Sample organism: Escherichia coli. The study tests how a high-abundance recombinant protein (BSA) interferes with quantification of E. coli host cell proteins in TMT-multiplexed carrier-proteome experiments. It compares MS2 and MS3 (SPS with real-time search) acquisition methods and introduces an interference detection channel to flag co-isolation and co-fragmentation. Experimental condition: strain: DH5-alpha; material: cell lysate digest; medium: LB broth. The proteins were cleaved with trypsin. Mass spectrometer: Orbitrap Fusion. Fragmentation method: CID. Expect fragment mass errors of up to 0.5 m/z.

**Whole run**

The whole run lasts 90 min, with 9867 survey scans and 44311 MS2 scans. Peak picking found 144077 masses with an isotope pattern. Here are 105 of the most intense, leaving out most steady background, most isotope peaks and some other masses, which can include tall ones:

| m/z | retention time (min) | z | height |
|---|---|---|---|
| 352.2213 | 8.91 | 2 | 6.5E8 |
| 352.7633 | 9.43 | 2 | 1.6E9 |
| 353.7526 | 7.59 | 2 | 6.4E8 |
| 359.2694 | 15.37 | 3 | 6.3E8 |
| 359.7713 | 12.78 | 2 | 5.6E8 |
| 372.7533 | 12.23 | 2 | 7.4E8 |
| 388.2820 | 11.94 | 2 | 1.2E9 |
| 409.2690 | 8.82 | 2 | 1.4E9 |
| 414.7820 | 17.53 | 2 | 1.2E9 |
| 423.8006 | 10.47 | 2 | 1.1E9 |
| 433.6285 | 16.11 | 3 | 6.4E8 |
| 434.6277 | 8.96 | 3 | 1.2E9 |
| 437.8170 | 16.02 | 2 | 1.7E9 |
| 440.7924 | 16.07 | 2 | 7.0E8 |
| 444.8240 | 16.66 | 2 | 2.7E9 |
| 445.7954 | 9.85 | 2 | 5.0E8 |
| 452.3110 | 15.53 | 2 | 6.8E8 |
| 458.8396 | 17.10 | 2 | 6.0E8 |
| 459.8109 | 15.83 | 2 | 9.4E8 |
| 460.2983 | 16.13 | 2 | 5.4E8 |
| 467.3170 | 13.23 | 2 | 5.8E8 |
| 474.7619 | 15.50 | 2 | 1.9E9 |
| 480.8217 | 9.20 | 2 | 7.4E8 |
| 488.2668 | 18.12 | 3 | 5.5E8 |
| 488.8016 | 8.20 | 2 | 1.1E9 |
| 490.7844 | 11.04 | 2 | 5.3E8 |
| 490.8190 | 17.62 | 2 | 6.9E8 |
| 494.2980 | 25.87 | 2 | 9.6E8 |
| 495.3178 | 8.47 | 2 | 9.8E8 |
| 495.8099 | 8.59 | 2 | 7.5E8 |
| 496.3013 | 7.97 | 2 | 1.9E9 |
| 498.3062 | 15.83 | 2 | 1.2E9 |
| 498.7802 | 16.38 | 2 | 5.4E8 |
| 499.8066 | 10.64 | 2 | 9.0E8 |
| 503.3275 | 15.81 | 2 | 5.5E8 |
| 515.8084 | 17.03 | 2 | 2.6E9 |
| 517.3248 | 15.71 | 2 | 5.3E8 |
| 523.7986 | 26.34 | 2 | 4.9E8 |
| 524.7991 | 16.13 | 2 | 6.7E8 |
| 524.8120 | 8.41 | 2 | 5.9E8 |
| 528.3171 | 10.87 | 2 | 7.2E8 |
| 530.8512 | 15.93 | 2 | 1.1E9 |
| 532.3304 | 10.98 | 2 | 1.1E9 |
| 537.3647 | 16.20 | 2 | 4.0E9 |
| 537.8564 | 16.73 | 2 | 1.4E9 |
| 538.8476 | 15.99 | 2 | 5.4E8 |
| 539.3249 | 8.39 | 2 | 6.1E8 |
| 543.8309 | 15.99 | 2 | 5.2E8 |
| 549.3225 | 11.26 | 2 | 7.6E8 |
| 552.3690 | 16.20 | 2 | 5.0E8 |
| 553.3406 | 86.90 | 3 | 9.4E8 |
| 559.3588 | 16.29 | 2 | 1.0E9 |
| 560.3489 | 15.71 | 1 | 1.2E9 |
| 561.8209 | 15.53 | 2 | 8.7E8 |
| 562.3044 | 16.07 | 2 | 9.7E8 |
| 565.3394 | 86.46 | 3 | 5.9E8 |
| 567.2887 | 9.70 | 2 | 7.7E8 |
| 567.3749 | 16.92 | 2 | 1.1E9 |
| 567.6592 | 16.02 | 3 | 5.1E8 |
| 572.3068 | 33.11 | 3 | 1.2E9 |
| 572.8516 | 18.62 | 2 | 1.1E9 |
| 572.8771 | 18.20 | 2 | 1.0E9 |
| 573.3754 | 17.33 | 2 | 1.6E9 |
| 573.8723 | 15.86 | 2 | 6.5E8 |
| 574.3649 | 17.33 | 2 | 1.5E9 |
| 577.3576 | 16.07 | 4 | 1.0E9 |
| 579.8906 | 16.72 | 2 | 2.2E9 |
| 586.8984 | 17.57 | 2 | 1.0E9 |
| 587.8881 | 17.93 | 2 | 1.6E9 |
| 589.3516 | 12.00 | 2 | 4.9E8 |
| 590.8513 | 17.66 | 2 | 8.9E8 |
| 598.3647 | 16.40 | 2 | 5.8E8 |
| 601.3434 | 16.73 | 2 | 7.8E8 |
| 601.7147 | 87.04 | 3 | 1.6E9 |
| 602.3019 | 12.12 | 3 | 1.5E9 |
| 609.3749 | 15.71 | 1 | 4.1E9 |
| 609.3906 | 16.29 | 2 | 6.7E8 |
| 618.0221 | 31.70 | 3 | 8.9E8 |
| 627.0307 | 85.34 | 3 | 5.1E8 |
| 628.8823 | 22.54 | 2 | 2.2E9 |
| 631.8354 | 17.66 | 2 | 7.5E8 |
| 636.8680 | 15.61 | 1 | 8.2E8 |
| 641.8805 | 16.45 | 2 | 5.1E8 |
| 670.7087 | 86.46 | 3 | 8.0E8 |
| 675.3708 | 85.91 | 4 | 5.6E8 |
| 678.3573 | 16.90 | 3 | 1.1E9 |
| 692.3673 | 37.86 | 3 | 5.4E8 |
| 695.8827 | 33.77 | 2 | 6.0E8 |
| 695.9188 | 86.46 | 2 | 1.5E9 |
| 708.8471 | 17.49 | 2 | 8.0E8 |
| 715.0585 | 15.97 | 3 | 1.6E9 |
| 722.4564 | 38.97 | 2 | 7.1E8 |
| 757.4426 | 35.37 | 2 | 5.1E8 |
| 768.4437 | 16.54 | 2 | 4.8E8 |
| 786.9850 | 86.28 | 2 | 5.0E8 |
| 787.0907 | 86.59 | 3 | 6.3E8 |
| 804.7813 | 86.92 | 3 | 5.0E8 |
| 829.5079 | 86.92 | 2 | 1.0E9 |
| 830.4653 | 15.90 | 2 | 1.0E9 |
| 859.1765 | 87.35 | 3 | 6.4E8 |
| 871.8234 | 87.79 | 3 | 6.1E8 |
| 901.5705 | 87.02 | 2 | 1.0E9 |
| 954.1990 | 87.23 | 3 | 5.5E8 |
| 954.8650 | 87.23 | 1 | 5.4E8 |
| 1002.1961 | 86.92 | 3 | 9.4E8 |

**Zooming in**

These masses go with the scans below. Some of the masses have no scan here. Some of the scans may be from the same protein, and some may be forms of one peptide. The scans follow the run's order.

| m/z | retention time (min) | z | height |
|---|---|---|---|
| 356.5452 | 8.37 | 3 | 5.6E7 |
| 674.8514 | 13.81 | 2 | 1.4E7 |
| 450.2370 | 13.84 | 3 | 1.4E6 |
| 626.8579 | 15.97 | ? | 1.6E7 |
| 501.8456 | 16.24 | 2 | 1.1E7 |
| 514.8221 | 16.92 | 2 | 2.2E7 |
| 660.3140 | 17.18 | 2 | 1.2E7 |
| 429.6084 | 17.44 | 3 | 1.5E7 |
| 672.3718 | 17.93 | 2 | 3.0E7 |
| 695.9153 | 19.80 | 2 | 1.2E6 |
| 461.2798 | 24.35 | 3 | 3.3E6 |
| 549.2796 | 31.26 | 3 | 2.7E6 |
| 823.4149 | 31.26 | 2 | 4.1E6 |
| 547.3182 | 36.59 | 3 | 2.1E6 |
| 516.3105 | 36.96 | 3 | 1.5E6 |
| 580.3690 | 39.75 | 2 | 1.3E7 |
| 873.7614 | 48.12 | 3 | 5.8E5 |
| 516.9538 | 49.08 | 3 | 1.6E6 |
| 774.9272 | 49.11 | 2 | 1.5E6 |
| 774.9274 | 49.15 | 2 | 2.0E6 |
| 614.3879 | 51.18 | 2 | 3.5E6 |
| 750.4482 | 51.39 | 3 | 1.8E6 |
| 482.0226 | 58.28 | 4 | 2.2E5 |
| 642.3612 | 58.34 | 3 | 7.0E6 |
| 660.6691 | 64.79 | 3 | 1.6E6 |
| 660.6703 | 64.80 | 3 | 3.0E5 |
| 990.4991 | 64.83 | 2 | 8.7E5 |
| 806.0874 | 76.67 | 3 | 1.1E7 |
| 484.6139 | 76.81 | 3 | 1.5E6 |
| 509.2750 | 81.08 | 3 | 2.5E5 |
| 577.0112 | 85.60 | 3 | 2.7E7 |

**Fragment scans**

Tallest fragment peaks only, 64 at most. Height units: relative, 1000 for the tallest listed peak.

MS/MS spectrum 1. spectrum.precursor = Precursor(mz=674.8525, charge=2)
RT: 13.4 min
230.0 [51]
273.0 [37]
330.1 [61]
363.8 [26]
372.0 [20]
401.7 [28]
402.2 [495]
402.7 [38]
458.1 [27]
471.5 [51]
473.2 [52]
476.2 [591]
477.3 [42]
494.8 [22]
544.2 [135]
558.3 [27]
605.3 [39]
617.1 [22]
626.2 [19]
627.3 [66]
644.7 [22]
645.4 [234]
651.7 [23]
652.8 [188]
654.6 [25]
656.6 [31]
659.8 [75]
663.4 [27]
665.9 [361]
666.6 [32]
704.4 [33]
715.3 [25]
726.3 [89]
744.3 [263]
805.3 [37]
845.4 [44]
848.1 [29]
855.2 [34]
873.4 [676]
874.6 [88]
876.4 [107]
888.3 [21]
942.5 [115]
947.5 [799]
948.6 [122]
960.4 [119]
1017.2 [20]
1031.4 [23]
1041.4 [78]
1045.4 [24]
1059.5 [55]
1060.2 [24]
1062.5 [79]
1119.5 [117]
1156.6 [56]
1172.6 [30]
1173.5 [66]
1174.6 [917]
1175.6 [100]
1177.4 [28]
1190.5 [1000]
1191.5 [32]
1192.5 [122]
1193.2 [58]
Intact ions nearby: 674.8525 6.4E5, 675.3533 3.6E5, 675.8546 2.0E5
Interpretation: (+229.16)-GDAATVESVDR
Est. probability: 0.99
Assigned peaks:
- 476.2: y4
- 605.3: y5
- 704.4: y6
- 805.3: y7
- 876.4: y8
- 947.5: y9
- 1062.5: y10
- 402.2: b2
- 473.2: b3
- 544.2: b4
- 645.4: b5
- 744.3: b6
- 873.4: b7
- 960.4: b8
- 1059.5: b9
- 1174.6: b10
- 273.0: y2-NH3
- 1045.4: y10-NH3
- 627.3: b5-H2O
- 726.3: b6-H2O
- 942.5: b8-H2O
- 1156.6: b10-H2O
- 845.4: a7
- 665.9: parent-H2O^2
- 477.3: y4 iso1
- 874.6: b7 iso1
- 948.6: y9 iso1
- 1175.6: b10 iso1

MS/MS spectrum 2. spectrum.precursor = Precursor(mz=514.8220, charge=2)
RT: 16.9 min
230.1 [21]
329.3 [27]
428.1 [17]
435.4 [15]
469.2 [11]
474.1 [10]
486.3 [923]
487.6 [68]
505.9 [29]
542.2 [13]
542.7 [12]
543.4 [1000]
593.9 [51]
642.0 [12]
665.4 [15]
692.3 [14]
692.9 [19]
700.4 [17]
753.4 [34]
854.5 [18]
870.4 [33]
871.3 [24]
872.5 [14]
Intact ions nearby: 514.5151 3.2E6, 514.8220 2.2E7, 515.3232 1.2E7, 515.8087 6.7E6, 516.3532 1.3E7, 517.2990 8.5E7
Interpretation: (+229.16)-VVDPITR
Est. probability: 0.99
Assigned peaks:
- 486.3: y4
- 329.3: b1
- 543.4: b3
- 753.4: b5
- 854.5: b6
- 505.9: parent-H2O^2

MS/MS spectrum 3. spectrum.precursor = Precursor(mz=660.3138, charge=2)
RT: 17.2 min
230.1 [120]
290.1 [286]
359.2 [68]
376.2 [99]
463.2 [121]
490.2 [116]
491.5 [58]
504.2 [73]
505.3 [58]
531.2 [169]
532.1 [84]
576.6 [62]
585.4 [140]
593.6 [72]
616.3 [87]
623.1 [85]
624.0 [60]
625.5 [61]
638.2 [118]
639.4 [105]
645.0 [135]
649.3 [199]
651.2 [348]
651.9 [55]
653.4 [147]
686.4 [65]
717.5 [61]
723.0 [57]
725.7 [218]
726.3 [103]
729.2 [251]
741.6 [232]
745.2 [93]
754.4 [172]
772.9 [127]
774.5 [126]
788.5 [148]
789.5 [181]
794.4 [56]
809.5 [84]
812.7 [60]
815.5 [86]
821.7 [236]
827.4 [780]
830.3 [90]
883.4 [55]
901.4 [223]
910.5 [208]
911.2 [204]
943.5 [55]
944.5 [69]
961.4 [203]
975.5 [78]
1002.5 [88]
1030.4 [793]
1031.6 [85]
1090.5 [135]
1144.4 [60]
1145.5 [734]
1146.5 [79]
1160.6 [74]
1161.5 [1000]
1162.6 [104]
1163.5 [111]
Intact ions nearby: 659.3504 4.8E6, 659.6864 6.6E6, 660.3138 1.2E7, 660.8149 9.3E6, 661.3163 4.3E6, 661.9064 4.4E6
Interpretation: (+229.16)-EMYTFEDR
Est. probability: 0.99
Assigned peaks:
- 290.1: y2
- 830.3: y6
- 961.4: y7
- 359.2: b1
- 490.2: b2
- 653.4: b3
- 754.4: b4
- 901.4: b5
- 1030.4: b6
- 1145.5: b7
- 649.3: y5-H2O
- 943.5: y7-H2O
- 883.4: b5-H2O
- 1002.5: a6
- 651.2: parent-H2O^2
- 1031.6: b6 iso1
- 1146.5: b7 iso1

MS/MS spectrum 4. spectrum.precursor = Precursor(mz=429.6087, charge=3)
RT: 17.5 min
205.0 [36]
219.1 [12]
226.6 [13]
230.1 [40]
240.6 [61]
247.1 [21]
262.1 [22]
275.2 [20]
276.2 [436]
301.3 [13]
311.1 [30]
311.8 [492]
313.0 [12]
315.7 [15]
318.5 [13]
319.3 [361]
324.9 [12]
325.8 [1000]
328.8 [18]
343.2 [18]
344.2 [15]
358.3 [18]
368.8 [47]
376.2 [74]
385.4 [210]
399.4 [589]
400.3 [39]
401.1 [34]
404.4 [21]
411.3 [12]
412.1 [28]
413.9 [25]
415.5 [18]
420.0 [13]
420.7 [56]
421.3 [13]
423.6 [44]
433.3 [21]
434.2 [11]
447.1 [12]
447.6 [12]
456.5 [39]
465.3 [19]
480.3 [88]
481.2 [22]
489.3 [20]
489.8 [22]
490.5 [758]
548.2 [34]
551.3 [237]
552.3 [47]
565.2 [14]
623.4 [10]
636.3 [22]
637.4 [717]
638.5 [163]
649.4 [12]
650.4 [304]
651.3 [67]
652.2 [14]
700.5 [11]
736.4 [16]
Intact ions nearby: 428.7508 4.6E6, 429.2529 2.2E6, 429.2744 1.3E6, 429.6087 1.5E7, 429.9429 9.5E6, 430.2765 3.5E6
Interpretation: (+229.16)-IHAVFGGK(+229.16)
Est. probability: 0.99
Assigned peaks:
- 376.2: y1
- 433.3: y2
- 637.4: y4
- 319.3: y4^2
- 368.8: y5^2
- 404.4: y6^2
- 480.3: b2
- 240.6: b2^2
- 551.3: b3
- 276.2: b3^2
- 650.4: b4
- 325.8: b4^2
- 399.4: b5^2
- 456.5: b7^2
- 481.2: b2 iso1
- 552.3: b3 iso1
- 638.5: y4 iso1
- 651.3: b4 iso1

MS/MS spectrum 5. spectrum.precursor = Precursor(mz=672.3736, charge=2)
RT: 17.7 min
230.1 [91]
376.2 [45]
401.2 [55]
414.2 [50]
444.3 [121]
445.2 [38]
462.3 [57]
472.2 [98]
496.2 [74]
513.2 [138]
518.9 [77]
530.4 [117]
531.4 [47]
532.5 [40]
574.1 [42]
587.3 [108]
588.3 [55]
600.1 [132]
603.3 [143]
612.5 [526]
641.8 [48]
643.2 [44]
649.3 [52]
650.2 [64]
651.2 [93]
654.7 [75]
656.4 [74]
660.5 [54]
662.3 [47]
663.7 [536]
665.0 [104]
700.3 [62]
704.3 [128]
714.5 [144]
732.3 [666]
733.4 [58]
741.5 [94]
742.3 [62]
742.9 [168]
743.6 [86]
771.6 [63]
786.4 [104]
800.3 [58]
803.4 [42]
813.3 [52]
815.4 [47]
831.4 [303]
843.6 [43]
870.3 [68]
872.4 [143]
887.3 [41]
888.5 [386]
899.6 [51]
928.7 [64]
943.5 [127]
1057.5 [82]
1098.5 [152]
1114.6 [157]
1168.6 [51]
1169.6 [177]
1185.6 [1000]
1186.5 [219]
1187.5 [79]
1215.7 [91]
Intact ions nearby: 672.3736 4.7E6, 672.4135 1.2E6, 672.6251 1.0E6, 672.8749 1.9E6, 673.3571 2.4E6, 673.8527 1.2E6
Interpretation: (+229.16)-GNAMEVGPLAR
Est. probability: 0.99
Assigned peaks:
- 513.2: y5
- 612.5: y6
- 741.5: y7
- 872.4: y8
- 943.5: y9
- 1057.5: y10
- 401.2: b2
- 472.2: b3
- 603.3: b4
- 732.3: b5
- 831.4: b6
- 888.5: b7
- 1098.5: b9
- 1169.6: b10
- 496.2: y5-NH3
- 813.3: b6-H2O
- 870.3: b7-H2O
- 444.3: a3
- 704.3: a5
- 803.4: a6
- 663.7: parent-H2O^2
- 733.4: b5 iso1

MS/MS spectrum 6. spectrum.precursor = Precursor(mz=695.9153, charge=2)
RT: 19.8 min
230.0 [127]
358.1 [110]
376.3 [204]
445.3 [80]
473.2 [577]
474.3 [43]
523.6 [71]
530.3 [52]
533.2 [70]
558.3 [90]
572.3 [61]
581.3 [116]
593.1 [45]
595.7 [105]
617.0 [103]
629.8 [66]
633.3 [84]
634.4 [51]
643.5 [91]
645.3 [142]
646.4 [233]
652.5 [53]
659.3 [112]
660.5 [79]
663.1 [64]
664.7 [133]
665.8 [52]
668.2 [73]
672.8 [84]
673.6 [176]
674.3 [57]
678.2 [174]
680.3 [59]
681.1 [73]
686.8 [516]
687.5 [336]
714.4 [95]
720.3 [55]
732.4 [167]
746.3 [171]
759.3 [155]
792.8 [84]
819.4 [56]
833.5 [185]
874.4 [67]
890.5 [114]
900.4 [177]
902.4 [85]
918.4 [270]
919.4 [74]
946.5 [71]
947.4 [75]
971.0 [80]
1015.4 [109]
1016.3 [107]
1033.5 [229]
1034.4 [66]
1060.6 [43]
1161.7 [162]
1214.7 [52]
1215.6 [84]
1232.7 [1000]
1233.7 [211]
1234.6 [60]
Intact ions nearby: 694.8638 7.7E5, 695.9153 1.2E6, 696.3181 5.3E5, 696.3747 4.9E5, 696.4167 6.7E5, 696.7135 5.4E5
Interpretation: (+229.16)-QSLSSWPK(+229.16)
Est. probability: 0.99
Assigned peaks:
- 376.3: y1
- 473.2: y2
- 659.3: y3
- 746.3: y4
- 833.5: y5
- 946.5: y6
- 1033.5: y7
- 358.1: b1
- 445.3: b2
- 558.3: b3
- 645.3: b4
- 732.4: b5
- 918.4: b6
- 1015.4: b7
- 714.4: b5-H2O
- 900.4: b6-H2O
- 530.3: a3
- 890.5: a6
- 686.8: parent-H2O^2
- 474.3: y2 iso1
- 919.4: b6 iso1
- 1034.4: y7 iso1

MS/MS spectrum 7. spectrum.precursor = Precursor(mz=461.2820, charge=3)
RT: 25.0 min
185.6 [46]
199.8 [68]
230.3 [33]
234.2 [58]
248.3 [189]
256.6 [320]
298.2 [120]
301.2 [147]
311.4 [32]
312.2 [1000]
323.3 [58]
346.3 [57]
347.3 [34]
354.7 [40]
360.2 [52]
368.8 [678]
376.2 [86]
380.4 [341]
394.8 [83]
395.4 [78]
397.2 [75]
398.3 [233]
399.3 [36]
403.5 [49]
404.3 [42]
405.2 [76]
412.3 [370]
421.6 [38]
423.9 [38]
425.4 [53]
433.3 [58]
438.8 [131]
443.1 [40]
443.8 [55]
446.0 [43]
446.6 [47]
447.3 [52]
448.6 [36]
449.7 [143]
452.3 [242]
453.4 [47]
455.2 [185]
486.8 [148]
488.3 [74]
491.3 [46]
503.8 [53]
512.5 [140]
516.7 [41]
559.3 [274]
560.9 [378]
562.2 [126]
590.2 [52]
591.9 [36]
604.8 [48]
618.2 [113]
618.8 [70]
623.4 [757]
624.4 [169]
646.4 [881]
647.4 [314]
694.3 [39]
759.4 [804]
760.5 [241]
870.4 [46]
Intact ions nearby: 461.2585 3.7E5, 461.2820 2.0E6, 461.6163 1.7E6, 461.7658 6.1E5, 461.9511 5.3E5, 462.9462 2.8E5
Interpretation: unidentified

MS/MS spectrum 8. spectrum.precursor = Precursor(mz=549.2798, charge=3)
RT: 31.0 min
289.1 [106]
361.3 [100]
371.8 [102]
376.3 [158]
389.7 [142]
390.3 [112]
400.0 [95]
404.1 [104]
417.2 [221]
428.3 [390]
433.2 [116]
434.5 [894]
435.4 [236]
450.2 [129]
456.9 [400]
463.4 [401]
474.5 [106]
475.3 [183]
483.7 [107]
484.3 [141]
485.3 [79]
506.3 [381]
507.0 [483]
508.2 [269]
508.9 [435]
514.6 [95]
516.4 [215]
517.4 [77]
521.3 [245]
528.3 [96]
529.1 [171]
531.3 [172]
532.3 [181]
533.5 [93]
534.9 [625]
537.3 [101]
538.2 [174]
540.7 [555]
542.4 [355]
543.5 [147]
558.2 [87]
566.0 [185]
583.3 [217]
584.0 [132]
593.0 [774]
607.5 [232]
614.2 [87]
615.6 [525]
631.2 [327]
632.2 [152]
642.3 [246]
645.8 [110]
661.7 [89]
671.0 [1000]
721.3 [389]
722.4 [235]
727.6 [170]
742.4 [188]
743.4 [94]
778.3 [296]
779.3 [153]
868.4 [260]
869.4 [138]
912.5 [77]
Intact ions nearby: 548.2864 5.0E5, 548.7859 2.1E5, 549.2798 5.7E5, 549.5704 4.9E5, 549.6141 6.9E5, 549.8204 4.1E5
Interpretation: (+229.16)-SSPGYFFDVQNR
Est. probability: 0.99
Assigned peaks:
- 289.1: y2
- 417.2: y3
- 516.4: y4
- 631.2: y5
- 778.3: y6
- 389.7: y6^2
- 463.4: y7^2
- 558.2: b4
- 721.3: b5
- 868.4: b6
- 434.5: b6^2
- 566.0: b8^2
- 615.6: b9^2
- 517.4: y4 iso1
- 632.2: y5 iso1
- 722.4: b5 iso1
- 779.3: y6 iso1
- 869.4: b6 iso1

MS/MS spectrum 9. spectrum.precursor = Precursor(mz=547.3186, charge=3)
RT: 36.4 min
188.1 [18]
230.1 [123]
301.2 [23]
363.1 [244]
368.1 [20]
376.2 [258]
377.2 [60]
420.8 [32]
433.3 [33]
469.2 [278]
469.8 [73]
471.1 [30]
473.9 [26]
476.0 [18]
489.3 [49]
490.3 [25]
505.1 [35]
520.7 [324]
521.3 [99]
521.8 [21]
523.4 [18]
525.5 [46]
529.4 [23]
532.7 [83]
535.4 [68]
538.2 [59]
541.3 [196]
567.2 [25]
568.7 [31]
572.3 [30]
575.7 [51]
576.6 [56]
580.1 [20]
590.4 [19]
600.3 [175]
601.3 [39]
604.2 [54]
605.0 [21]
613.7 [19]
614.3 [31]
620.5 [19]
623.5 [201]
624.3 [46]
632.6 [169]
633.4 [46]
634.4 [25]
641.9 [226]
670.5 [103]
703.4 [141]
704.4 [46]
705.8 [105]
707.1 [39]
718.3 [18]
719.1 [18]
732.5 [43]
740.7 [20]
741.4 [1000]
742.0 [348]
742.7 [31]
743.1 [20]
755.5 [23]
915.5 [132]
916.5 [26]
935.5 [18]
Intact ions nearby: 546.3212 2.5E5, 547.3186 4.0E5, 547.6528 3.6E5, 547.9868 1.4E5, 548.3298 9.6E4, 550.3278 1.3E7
Interpretation: (+229.16)-AIGEVTDVVEK(+229.16) + a sodium ion in place of a proton (+21.982 Da) (site open)
Est. probability: 0.90
Assigned peaks:
- 376.2: y1
- 505.1: y2
- 604.2: y3
- 703.4: y4
- 420.8: y5^2
- 520.7: y7^2
- 670.5: y10^2
- 301.2: b1
- 600.3: b4
- 469.2: b7^2
- 632.6: b10^2
- 541.3: parent-H2O^3
- 377.2: y1 iso1
- 601.3: b4 iso1
- 704.4: y4 iso1

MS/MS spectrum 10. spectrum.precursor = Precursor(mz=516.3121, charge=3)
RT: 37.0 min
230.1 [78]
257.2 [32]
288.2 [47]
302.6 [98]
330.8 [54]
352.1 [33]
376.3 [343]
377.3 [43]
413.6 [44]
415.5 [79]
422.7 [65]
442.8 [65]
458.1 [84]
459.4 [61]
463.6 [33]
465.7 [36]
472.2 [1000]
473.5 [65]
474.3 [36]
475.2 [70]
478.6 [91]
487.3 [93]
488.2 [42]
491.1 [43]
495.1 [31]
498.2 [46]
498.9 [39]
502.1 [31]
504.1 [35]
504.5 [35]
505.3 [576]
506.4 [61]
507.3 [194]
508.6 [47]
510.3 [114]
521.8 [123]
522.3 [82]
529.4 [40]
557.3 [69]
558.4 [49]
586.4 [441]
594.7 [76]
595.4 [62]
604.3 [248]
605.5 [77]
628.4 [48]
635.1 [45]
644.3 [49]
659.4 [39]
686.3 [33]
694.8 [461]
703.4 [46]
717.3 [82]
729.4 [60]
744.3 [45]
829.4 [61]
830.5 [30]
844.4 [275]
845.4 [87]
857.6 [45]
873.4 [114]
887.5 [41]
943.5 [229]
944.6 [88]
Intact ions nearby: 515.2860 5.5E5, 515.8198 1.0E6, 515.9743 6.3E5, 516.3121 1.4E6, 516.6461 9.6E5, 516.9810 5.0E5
Against scan 9, this peptide measures about 93.02 Da lighter. Recurring here: scan 9's y1, y2, y3 and y4. Shifted by that mass, divided by the ion's charge: scan 9's b10^2 to 586.4 (b9^2 here).
Interpretation: (+229.16)-IGEVTDVVEK(+229.16)
Est. probability: 0.99
Assigned peaks:
- 376.3: y1
- 505.3: y2
- 604.3: y3
- 703.4: y4
- 529.4: b3
- 628.4: b4
- 729.4: b5
- 844.4: b6
- 943.5: b7
- 472.2: b7^2
- 521.8: b8^2
- 586.4: b9^2
- 487.3: y2-H2O
- 377.3: y1 iso1
- 506.4: y2 iso1
- 845.4: b6 iso1
- 944.6: b7 iso1

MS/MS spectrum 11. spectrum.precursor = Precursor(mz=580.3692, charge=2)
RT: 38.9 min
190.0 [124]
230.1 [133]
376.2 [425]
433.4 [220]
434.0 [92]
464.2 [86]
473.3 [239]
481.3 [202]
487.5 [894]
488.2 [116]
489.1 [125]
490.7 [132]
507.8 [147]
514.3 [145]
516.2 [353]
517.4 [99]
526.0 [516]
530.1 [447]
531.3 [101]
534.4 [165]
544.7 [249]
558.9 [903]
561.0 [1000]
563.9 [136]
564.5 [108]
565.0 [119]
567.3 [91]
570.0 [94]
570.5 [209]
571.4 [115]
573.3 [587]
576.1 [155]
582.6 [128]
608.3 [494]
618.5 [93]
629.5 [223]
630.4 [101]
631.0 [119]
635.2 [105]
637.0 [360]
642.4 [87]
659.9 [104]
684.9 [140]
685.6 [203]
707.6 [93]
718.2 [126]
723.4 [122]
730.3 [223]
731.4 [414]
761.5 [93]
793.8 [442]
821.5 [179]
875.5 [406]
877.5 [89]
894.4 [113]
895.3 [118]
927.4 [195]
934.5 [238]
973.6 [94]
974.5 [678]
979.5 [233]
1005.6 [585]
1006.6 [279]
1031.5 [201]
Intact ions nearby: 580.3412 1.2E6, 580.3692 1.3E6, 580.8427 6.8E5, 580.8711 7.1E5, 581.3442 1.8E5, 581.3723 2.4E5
Interpretation: no confident match

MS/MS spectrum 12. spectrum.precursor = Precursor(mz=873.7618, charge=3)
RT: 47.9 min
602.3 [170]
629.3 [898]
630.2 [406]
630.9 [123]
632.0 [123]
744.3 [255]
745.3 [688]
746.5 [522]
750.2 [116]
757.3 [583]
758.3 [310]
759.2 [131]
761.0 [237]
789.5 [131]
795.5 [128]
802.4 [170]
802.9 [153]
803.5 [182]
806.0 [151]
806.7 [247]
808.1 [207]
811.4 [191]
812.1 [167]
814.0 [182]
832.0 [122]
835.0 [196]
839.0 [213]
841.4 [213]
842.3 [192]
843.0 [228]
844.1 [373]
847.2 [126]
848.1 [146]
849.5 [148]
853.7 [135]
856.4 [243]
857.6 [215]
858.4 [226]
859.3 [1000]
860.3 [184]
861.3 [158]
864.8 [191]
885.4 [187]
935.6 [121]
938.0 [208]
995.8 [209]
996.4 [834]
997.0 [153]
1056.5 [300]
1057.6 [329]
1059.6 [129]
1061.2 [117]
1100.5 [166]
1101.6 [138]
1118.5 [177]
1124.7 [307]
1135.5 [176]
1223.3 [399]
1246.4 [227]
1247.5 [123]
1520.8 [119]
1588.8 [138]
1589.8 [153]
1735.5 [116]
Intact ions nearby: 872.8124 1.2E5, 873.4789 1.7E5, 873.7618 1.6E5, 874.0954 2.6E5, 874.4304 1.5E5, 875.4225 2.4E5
Interpretation: (+229.16)-TGDEIPDVGEDYTLQQPEDIR
Est. probability: 0.90
Assigned peaks:
- 629.3: y5
- 757.3: y6
- 885.4: y7
- 832.0: y14^2
- 938.0: y16^2
- 745.3: b5
- 1056.5: b8
- 1520.8: b12
- 761.0: b12^2
- 811.4: b13^2
- 996.4: b16^2
- 1223.3: b20^2
- 802.4: b13-H2O^2
- 630.2: y5 iso1
- 758.3: y6 iso1

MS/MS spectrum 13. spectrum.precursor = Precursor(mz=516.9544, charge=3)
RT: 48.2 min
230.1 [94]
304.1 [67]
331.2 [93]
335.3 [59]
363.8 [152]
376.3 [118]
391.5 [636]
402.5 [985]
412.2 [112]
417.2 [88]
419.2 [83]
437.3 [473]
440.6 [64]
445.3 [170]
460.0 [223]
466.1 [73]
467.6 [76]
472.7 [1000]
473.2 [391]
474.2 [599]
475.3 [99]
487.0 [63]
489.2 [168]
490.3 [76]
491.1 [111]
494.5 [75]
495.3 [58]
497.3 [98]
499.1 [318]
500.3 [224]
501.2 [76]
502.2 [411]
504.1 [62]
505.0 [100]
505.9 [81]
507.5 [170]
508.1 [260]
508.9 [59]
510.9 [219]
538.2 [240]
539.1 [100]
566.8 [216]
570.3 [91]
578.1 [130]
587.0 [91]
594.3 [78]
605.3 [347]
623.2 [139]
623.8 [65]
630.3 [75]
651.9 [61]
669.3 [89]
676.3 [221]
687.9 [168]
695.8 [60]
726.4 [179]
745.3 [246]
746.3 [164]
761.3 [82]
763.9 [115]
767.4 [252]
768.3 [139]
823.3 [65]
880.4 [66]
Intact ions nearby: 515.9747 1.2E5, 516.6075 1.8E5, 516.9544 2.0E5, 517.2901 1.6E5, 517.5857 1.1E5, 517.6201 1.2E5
Interpretation: (+229.16)-ATPAVGFAMGLER
Est. probability: 0.99
Assigned peaks:
- 304.1: y2
- 417.2: y3
- 474.2: y4
- 605.3: y5
- 676.3: y6
- 823.3: y7
- 412.2: y7^2
- 880.4: y8
- 440.6: y8^2
- 499.1: b3
- 570.3: b4
- 669.3: b5
- 726.4: b6
- 363.8: b6^2
- 437.3: b7^2
- 472.7: b8^2
- 538.2: b9^2
- 566.8: b10^2
- 623.2: b11^2
- 687.9: b12^2
- 510.9: parent-H2O^3
- 475.3: y4 iso1

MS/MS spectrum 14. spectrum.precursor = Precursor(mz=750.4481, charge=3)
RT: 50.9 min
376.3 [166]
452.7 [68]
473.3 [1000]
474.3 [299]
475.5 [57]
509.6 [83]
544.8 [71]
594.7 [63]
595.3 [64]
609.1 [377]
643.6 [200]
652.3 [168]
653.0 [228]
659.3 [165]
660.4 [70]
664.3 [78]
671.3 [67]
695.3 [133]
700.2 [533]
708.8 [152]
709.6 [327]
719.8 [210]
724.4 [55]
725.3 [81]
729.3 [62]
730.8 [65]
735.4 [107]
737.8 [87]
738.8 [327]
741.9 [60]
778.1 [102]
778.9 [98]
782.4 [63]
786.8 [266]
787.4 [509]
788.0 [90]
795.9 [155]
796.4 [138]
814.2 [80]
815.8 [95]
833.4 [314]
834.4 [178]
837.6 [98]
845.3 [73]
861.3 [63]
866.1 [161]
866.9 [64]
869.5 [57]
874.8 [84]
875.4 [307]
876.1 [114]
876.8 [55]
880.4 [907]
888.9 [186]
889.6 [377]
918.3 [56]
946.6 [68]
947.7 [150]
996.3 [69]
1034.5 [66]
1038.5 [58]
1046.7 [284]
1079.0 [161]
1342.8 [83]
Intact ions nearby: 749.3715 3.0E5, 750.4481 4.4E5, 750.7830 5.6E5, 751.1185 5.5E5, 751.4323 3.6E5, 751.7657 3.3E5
Against scan 6, this peptide measures about 858.51 Da heavier. Shared peaks include scan 6's y1, y2, y3, y5 and y6.
Interpretation: (+229.16)-K(+229.16)TSELAQSLSSWPK(+229.16)
Est. probability: 0.99
Assigned peaks:
- 376.3: y1
- 473.3: y2
- 659.3: y3
- 833.4: y5
- 946.6: y6
- 737.8: y11^2
- 452.7: b4^2
- 509.6: b5^2
- 544.8: b6^2
- 609.1: b7^2
- 652.3: b8^2
- 708.8: b9^2
- 795.9: b11^2
- 888.9: b12^2
- 664.3: y10-H2O^2
- 643.6: b8-H2O^2
- 700.2: b9-H2O^2
- 786.8: b11-H2O^2
- 474.3: y2 iso1
- 834.4: y5 iso1

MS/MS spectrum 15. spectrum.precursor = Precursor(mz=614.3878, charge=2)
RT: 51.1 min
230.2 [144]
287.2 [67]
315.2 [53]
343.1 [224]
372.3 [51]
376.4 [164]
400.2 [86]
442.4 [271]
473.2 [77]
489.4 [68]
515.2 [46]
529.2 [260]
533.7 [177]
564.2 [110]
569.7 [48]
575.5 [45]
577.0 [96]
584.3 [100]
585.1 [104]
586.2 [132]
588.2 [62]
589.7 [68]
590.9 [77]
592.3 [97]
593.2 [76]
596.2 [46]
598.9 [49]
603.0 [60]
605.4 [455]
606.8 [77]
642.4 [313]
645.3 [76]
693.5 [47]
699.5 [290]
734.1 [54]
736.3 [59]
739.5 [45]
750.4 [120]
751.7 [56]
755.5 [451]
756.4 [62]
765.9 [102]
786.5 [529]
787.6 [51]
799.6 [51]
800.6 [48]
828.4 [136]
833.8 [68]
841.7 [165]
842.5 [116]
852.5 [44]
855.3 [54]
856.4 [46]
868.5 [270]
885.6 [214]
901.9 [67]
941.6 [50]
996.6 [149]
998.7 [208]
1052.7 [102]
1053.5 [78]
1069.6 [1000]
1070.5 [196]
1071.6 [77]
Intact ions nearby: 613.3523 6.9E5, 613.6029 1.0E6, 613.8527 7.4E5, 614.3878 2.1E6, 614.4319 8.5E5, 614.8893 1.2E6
Interpretation: (+229.16)-GLEIILQGR
Est. probability: 0.99
Assigned peaks:
- 473.2: y4
- 586.2: y5
- 699.5: y6
- 828.4: y7
- 941.6: y8
- 287.2: b1
- 400.2: b2
- 529.2: b3
- 642.4: b4
- 755.5: b5
- 868.5: b6
- 996.6: b7
- 1053.5: b8
- 343.1: y3-NH3
- 372.3: a2
- 605.4: parent-H2O^2
- 756.4: b5 iso1

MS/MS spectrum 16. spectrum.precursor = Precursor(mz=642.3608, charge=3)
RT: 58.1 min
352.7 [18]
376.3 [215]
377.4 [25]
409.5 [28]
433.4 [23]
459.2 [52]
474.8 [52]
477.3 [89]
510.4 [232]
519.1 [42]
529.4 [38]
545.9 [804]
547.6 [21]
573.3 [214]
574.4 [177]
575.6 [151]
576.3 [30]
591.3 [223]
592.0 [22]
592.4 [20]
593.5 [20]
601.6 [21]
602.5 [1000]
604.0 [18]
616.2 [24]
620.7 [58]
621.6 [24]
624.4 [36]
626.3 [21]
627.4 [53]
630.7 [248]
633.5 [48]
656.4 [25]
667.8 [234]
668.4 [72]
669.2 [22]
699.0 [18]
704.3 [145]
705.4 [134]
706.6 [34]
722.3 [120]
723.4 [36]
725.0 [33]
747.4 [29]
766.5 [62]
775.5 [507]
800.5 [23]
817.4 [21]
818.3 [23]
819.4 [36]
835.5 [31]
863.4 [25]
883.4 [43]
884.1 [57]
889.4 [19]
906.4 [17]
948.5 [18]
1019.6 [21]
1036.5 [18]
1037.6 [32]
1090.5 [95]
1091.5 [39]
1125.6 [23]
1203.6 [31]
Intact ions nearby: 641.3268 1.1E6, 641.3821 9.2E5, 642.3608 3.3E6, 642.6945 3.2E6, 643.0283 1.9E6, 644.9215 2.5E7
Interpretation: (+229.16)-GQIGAYEAALMNTK(+229.16)
Est. probability: 0.99
Assigned peaks:
- 376.3: y1
- 477.3: y2
- 591.3: y3
- 722.3: y4
- 835.5: y5
- 906.4: y6
- 656.4: b5
- 819.4: b6
- 948.5: b7
- 474.8: b7^2
- 1019.6: b8
- 510.4: b8^2
- 1090.5: b9
- 545.9: b9^2
- 1203.6: b10
- 602.5: b10^2
- 667.8: b11^2
- 775.5: b13^2
- 459.2: y2-H2O
- 573.3: y3-H2O
- 704.3: y4-H2O
- 817.4: y5-H2O
- 377.4: y1 iso1
- 723.4: y4 iso1
- 1091.5: b9 iso1

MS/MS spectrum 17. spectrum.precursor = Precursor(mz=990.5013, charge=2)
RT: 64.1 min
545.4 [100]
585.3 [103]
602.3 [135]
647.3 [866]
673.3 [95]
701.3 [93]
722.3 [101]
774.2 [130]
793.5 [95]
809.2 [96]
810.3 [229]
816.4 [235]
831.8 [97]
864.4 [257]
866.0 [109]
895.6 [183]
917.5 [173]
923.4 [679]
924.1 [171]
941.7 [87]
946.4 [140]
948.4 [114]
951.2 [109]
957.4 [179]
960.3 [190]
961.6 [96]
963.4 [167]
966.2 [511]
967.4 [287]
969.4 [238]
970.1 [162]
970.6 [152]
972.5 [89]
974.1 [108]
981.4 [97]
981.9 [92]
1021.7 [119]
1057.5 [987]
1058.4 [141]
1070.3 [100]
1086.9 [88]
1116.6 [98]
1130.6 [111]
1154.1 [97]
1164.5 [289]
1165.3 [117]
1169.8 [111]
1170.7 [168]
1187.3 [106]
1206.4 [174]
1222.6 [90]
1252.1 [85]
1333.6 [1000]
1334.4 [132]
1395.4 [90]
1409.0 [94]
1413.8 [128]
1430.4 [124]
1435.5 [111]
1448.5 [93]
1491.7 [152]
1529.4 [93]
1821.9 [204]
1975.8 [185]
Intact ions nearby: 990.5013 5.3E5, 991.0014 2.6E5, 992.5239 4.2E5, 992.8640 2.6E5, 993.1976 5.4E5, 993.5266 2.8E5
Interpretation: (+229.16)-GMNDYLPGETAIWQR
Est. probability: 0.99
Assigned peaks:
- 602.3: y4
- 673.3: y5
- 960.3: y8
- 1057.5: y9
- 1170.7: y10
- 1333.6: y11
- 1448.5: y12
- 647.3: b4
- 810.3: b5
- 923.4: b6
- 1206.4: b9
- 1491.7: b12
- 585.3: y4-NH3
- 981.4: parent-H2O^2
- 1058.4: y9 iso1
- 1334.4: y11 iso1

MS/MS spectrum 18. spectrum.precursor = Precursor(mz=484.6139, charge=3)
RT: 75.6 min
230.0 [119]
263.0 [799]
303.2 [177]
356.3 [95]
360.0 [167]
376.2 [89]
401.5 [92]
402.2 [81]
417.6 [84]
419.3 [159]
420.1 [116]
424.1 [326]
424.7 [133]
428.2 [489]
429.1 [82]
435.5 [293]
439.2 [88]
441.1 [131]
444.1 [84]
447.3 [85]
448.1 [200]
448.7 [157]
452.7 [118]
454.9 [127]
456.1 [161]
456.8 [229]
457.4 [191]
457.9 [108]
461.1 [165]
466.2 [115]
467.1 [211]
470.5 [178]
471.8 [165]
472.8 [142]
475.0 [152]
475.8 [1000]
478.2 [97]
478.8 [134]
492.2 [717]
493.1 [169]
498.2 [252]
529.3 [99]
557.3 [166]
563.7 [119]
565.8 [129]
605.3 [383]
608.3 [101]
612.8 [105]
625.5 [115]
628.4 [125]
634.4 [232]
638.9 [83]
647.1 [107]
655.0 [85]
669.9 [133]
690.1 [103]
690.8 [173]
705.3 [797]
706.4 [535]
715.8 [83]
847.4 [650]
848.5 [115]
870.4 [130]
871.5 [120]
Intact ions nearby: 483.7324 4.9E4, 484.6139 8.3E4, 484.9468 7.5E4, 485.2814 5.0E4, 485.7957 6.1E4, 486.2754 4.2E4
Interpretation: (+229.16)-FVEGGQLGIFR
Est. probability: 0.90
Assigned peaks:
- 492.2: y4
- 565.8: b9^2
- 424.1: y8^2 or b6^2
- 605.3: y5 or b3
- 847.4: y8 or b6
- 478.8: parent-H2O^3
- 493.1: y4 iso1

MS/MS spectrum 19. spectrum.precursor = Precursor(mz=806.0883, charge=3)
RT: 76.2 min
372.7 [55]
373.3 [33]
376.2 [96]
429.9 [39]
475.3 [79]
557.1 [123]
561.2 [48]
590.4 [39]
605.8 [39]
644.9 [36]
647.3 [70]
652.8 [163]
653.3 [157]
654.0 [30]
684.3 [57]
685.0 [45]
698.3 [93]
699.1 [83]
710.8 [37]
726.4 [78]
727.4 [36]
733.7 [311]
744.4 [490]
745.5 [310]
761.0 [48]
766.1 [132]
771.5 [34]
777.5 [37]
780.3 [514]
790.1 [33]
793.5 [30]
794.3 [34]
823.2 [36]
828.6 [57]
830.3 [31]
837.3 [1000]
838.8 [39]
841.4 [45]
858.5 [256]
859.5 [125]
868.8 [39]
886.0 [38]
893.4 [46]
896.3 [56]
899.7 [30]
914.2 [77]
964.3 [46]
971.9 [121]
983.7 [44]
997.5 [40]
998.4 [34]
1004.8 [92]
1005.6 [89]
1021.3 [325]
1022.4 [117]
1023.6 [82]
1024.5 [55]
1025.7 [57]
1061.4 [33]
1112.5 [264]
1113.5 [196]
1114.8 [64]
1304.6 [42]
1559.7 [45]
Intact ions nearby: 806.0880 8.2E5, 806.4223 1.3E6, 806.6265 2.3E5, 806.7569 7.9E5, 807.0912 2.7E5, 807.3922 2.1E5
Interpretation: (+229.16)-HPFDGITDPWYNPGDVK(+229.16)
Est. probability: 0.99
Assigned peaks:
- 376.2: y1
- 475.3: y2
- 590.4: y3
- 647.3: y4
- 744.4: y5
- 372.7: y5^2
- 858.5: y6
- 429.9: y6^2
- 1304.6: y9
- 652.8: y9^2
- 761.0: y11^2
- 1025.7: y16^2
- 896.3: b6
- 997.5: b7
- 1112.5: b8
- 557.1: b8^2
- 780.3: b11^2
- 837.3: b12^2
- 971.9: b15^2
- 841.4: y6-NH3
- 698.3: b10^2 or a4
- 1021.3: b16^2 or y7
- 859.5: y6 iso1
- 1113.5: b8 iso1

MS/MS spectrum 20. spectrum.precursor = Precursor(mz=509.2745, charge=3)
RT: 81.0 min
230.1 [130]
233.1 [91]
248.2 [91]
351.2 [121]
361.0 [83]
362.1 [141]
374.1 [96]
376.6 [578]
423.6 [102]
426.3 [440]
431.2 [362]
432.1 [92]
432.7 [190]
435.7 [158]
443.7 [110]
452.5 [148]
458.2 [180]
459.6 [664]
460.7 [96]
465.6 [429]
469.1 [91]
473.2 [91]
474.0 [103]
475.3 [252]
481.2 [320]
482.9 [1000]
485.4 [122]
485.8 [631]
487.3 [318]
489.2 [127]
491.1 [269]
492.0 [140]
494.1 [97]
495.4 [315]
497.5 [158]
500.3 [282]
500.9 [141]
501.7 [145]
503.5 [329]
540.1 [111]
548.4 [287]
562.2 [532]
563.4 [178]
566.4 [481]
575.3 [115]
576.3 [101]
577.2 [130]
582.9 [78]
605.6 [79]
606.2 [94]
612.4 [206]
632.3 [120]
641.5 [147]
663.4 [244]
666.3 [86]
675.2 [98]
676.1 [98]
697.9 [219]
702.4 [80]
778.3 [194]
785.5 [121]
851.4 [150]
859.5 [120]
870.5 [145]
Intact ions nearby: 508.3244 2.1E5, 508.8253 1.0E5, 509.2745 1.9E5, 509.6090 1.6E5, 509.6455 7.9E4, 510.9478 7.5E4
Interpretation: (+229.16)-LPPEANLMGFAH
Est. probability: 0.85
Assigned peaks:
- 374.1: y3
- 431.2: y4
- 562.2: y5
- 495.4: y9^2
- 666.3: b4
- 851.4: b6
- 426.3: b6^2
- 482.9: b7^2
- 548.4: b8^2
- 503.5: parent-H2O^3
- 432.1: y4 iso1

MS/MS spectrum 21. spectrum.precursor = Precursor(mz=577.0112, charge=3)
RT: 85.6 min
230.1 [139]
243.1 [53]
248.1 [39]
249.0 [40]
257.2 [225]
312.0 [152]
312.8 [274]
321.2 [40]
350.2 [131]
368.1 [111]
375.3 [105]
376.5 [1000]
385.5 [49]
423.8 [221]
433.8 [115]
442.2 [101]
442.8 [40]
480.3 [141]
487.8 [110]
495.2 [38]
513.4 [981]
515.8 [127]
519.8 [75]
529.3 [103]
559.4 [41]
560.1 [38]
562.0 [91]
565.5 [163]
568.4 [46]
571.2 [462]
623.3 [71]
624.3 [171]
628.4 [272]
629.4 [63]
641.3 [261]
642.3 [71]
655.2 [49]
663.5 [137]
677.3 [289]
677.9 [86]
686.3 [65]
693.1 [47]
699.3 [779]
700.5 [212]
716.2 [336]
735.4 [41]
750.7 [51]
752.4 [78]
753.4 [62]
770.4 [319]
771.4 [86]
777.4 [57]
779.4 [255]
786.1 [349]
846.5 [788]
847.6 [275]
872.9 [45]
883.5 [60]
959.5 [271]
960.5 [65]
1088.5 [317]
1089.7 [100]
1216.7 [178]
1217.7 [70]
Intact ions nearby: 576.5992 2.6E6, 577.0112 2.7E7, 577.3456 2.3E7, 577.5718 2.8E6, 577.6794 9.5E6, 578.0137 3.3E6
Interpretation: (+229.16)-DALVAFLEQHK(+229.16)
Est. probability: 0.99
Assigned peaks:
- 513.4: y2
- 257.2: y2^2
- 641.3: y3
- 321.2: y3^2
- 770.4: y4
- 883.5: y5
- 442.2: y5^2
- 515.8: y6^2
- 368.1: y7^3
- 693.1: y10^2
- 529.3: b3
- 628.4: b4
- 699.3: b5
- 350.2: b5^2
- 846.5: b6
- 423.8: b6^2
- 959.5: b7
- 480.3: b7^2
- 1088.5: b8
- 1216.7: b9
- 677.3: b10^2
- 495.2: y2-H2O
- 623.3: y3-H2O
- 624.3: y3-NH3
- 752.4: y4-H2O
- 571.2: parent-H2O^3
- 629.4: b4 iso1
- 642.3: y3 iso1
- 700.5: b5 iso1
- 771.4: y4 iso1
- 847.6: b6 iso1
- 960.5: b7 iso1
- 1089.7: b8 iso1
- 1217.7: b9 iso1

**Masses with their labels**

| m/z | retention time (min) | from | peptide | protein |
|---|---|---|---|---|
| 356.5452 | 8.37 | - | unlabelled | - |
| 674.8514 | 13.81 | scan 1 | (+229.16)-GDAATVESVDR | hyaB |
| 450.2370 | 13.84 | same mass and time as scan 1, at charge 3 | (+229.16)-GDAATVESVDR | hyaB |
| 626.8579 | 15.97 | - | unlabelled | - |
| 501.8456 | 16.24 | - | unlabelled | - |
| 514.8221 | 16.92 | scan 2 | (+229.16)-VVDPITR | hyaB |
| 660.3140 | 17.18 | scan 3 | (+229.16)-EMYTFEDR | hisS |
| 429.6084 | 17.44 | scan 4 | (+229.16)-IHAVFGGK(+229.16) | hyaB |
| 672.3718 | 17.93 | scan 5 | (+229.16)-GNAMEVGPLAR | hyaB |
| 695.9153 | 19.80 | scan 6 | (+229.16)-QSLSSWPK(+229.16) | hyaB |
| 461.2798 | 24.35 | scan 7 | unlabelled | - |
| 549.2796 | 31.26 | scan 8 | (+229.16)-SSPGYFFDVQNR | hyaB |
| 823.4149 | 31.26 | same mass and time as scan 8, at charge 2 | (+229.16)-SSPGYFFDVQNR | hyaB |
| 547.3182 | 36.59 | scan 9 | (+229.16)-AIGEVTDVVEK(+229.16) with a sodium ion in place of a proton (+21.982 Da) (unlocalised) | hisS |
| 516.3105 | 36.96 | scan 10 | (+229.16)-IGEVTDVVEK(+229.16) | hisS |
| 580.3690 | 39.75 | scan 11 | unlabelled | - |
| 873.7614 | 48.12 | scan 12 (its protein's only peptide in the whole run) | (+229.16)-TGDEIPDVGEDYTLQQPEDIR | ydhS (rests on one peptide) |
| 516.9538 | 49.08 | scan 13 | (+229.16)-ATPAVGFAMGLER | hisS |
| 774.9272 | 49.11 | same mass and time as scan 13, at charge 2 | (+229.16)-ATPAVGFAMGLER | hisS |
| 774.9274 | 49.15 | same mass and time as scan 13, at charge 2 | (+229.16)-ATPAVGFAMGLER | hisS |
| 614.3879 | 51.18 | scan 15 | (+229.16)-GLEIILQGR | hyaB |
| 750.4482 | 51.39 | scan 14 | (+229.16)-K(+229.16)TSELAQSLSSWPK(+229.16) | hyaB |
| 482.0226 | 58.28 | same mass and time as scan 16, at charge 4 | (+229.16)-GQIGAYEAALMNTK(+229.16) | hyaB |
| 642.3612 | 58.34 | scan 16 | (+229.16)-GQIGAYEAALMNTK(+229.16) | hyaB |
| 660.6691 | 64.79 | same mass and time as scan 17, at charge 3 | (+229.16)-GMNDYLPGETAIWQR | hisS |
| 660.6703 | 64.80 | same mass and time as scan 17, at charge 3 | (+229.16)-GMNDYLPGETAIWQR | hisS |
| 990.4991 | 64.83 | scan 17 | (+229.16)-GMNDYLPGETAIWQR | hisS |
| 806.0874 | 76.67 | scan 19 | (+229.16)-HPFDGITDPWYNPGDVK(+229.16) | hyaB |
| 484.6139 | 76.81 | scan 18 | (+229.16)-FVEGGQLGIFR | hyaB |
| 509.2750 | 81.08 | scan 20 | (+229.16)-LPPEANLMGFAH | hyaB |
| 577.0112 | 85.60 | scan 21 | (+229.16)-DALVAFLEQHK(+229.16) | hisS |

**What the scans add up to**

- Scans 1, 2, 4, 5, 6, 8, 14, 15, 16, 18, 19 and 20: 12 peptides of Hydrogenase-1 large chain (hyaB, P0ACD8). These scans cover residues 20-26, 55-63, 144-169, 173-183, 194-205, 219-226, 364-380, 405-415, 423-433 and 543-556 of its 597 residues.
- Scans 3, 9, 10, 13, 17 and 21: 6 peptides of Histidine--tRNA ligase (hisS, P60908). These scans cover residues 10-24, 55-73, 179-189 and 299-311 of its 424 residues.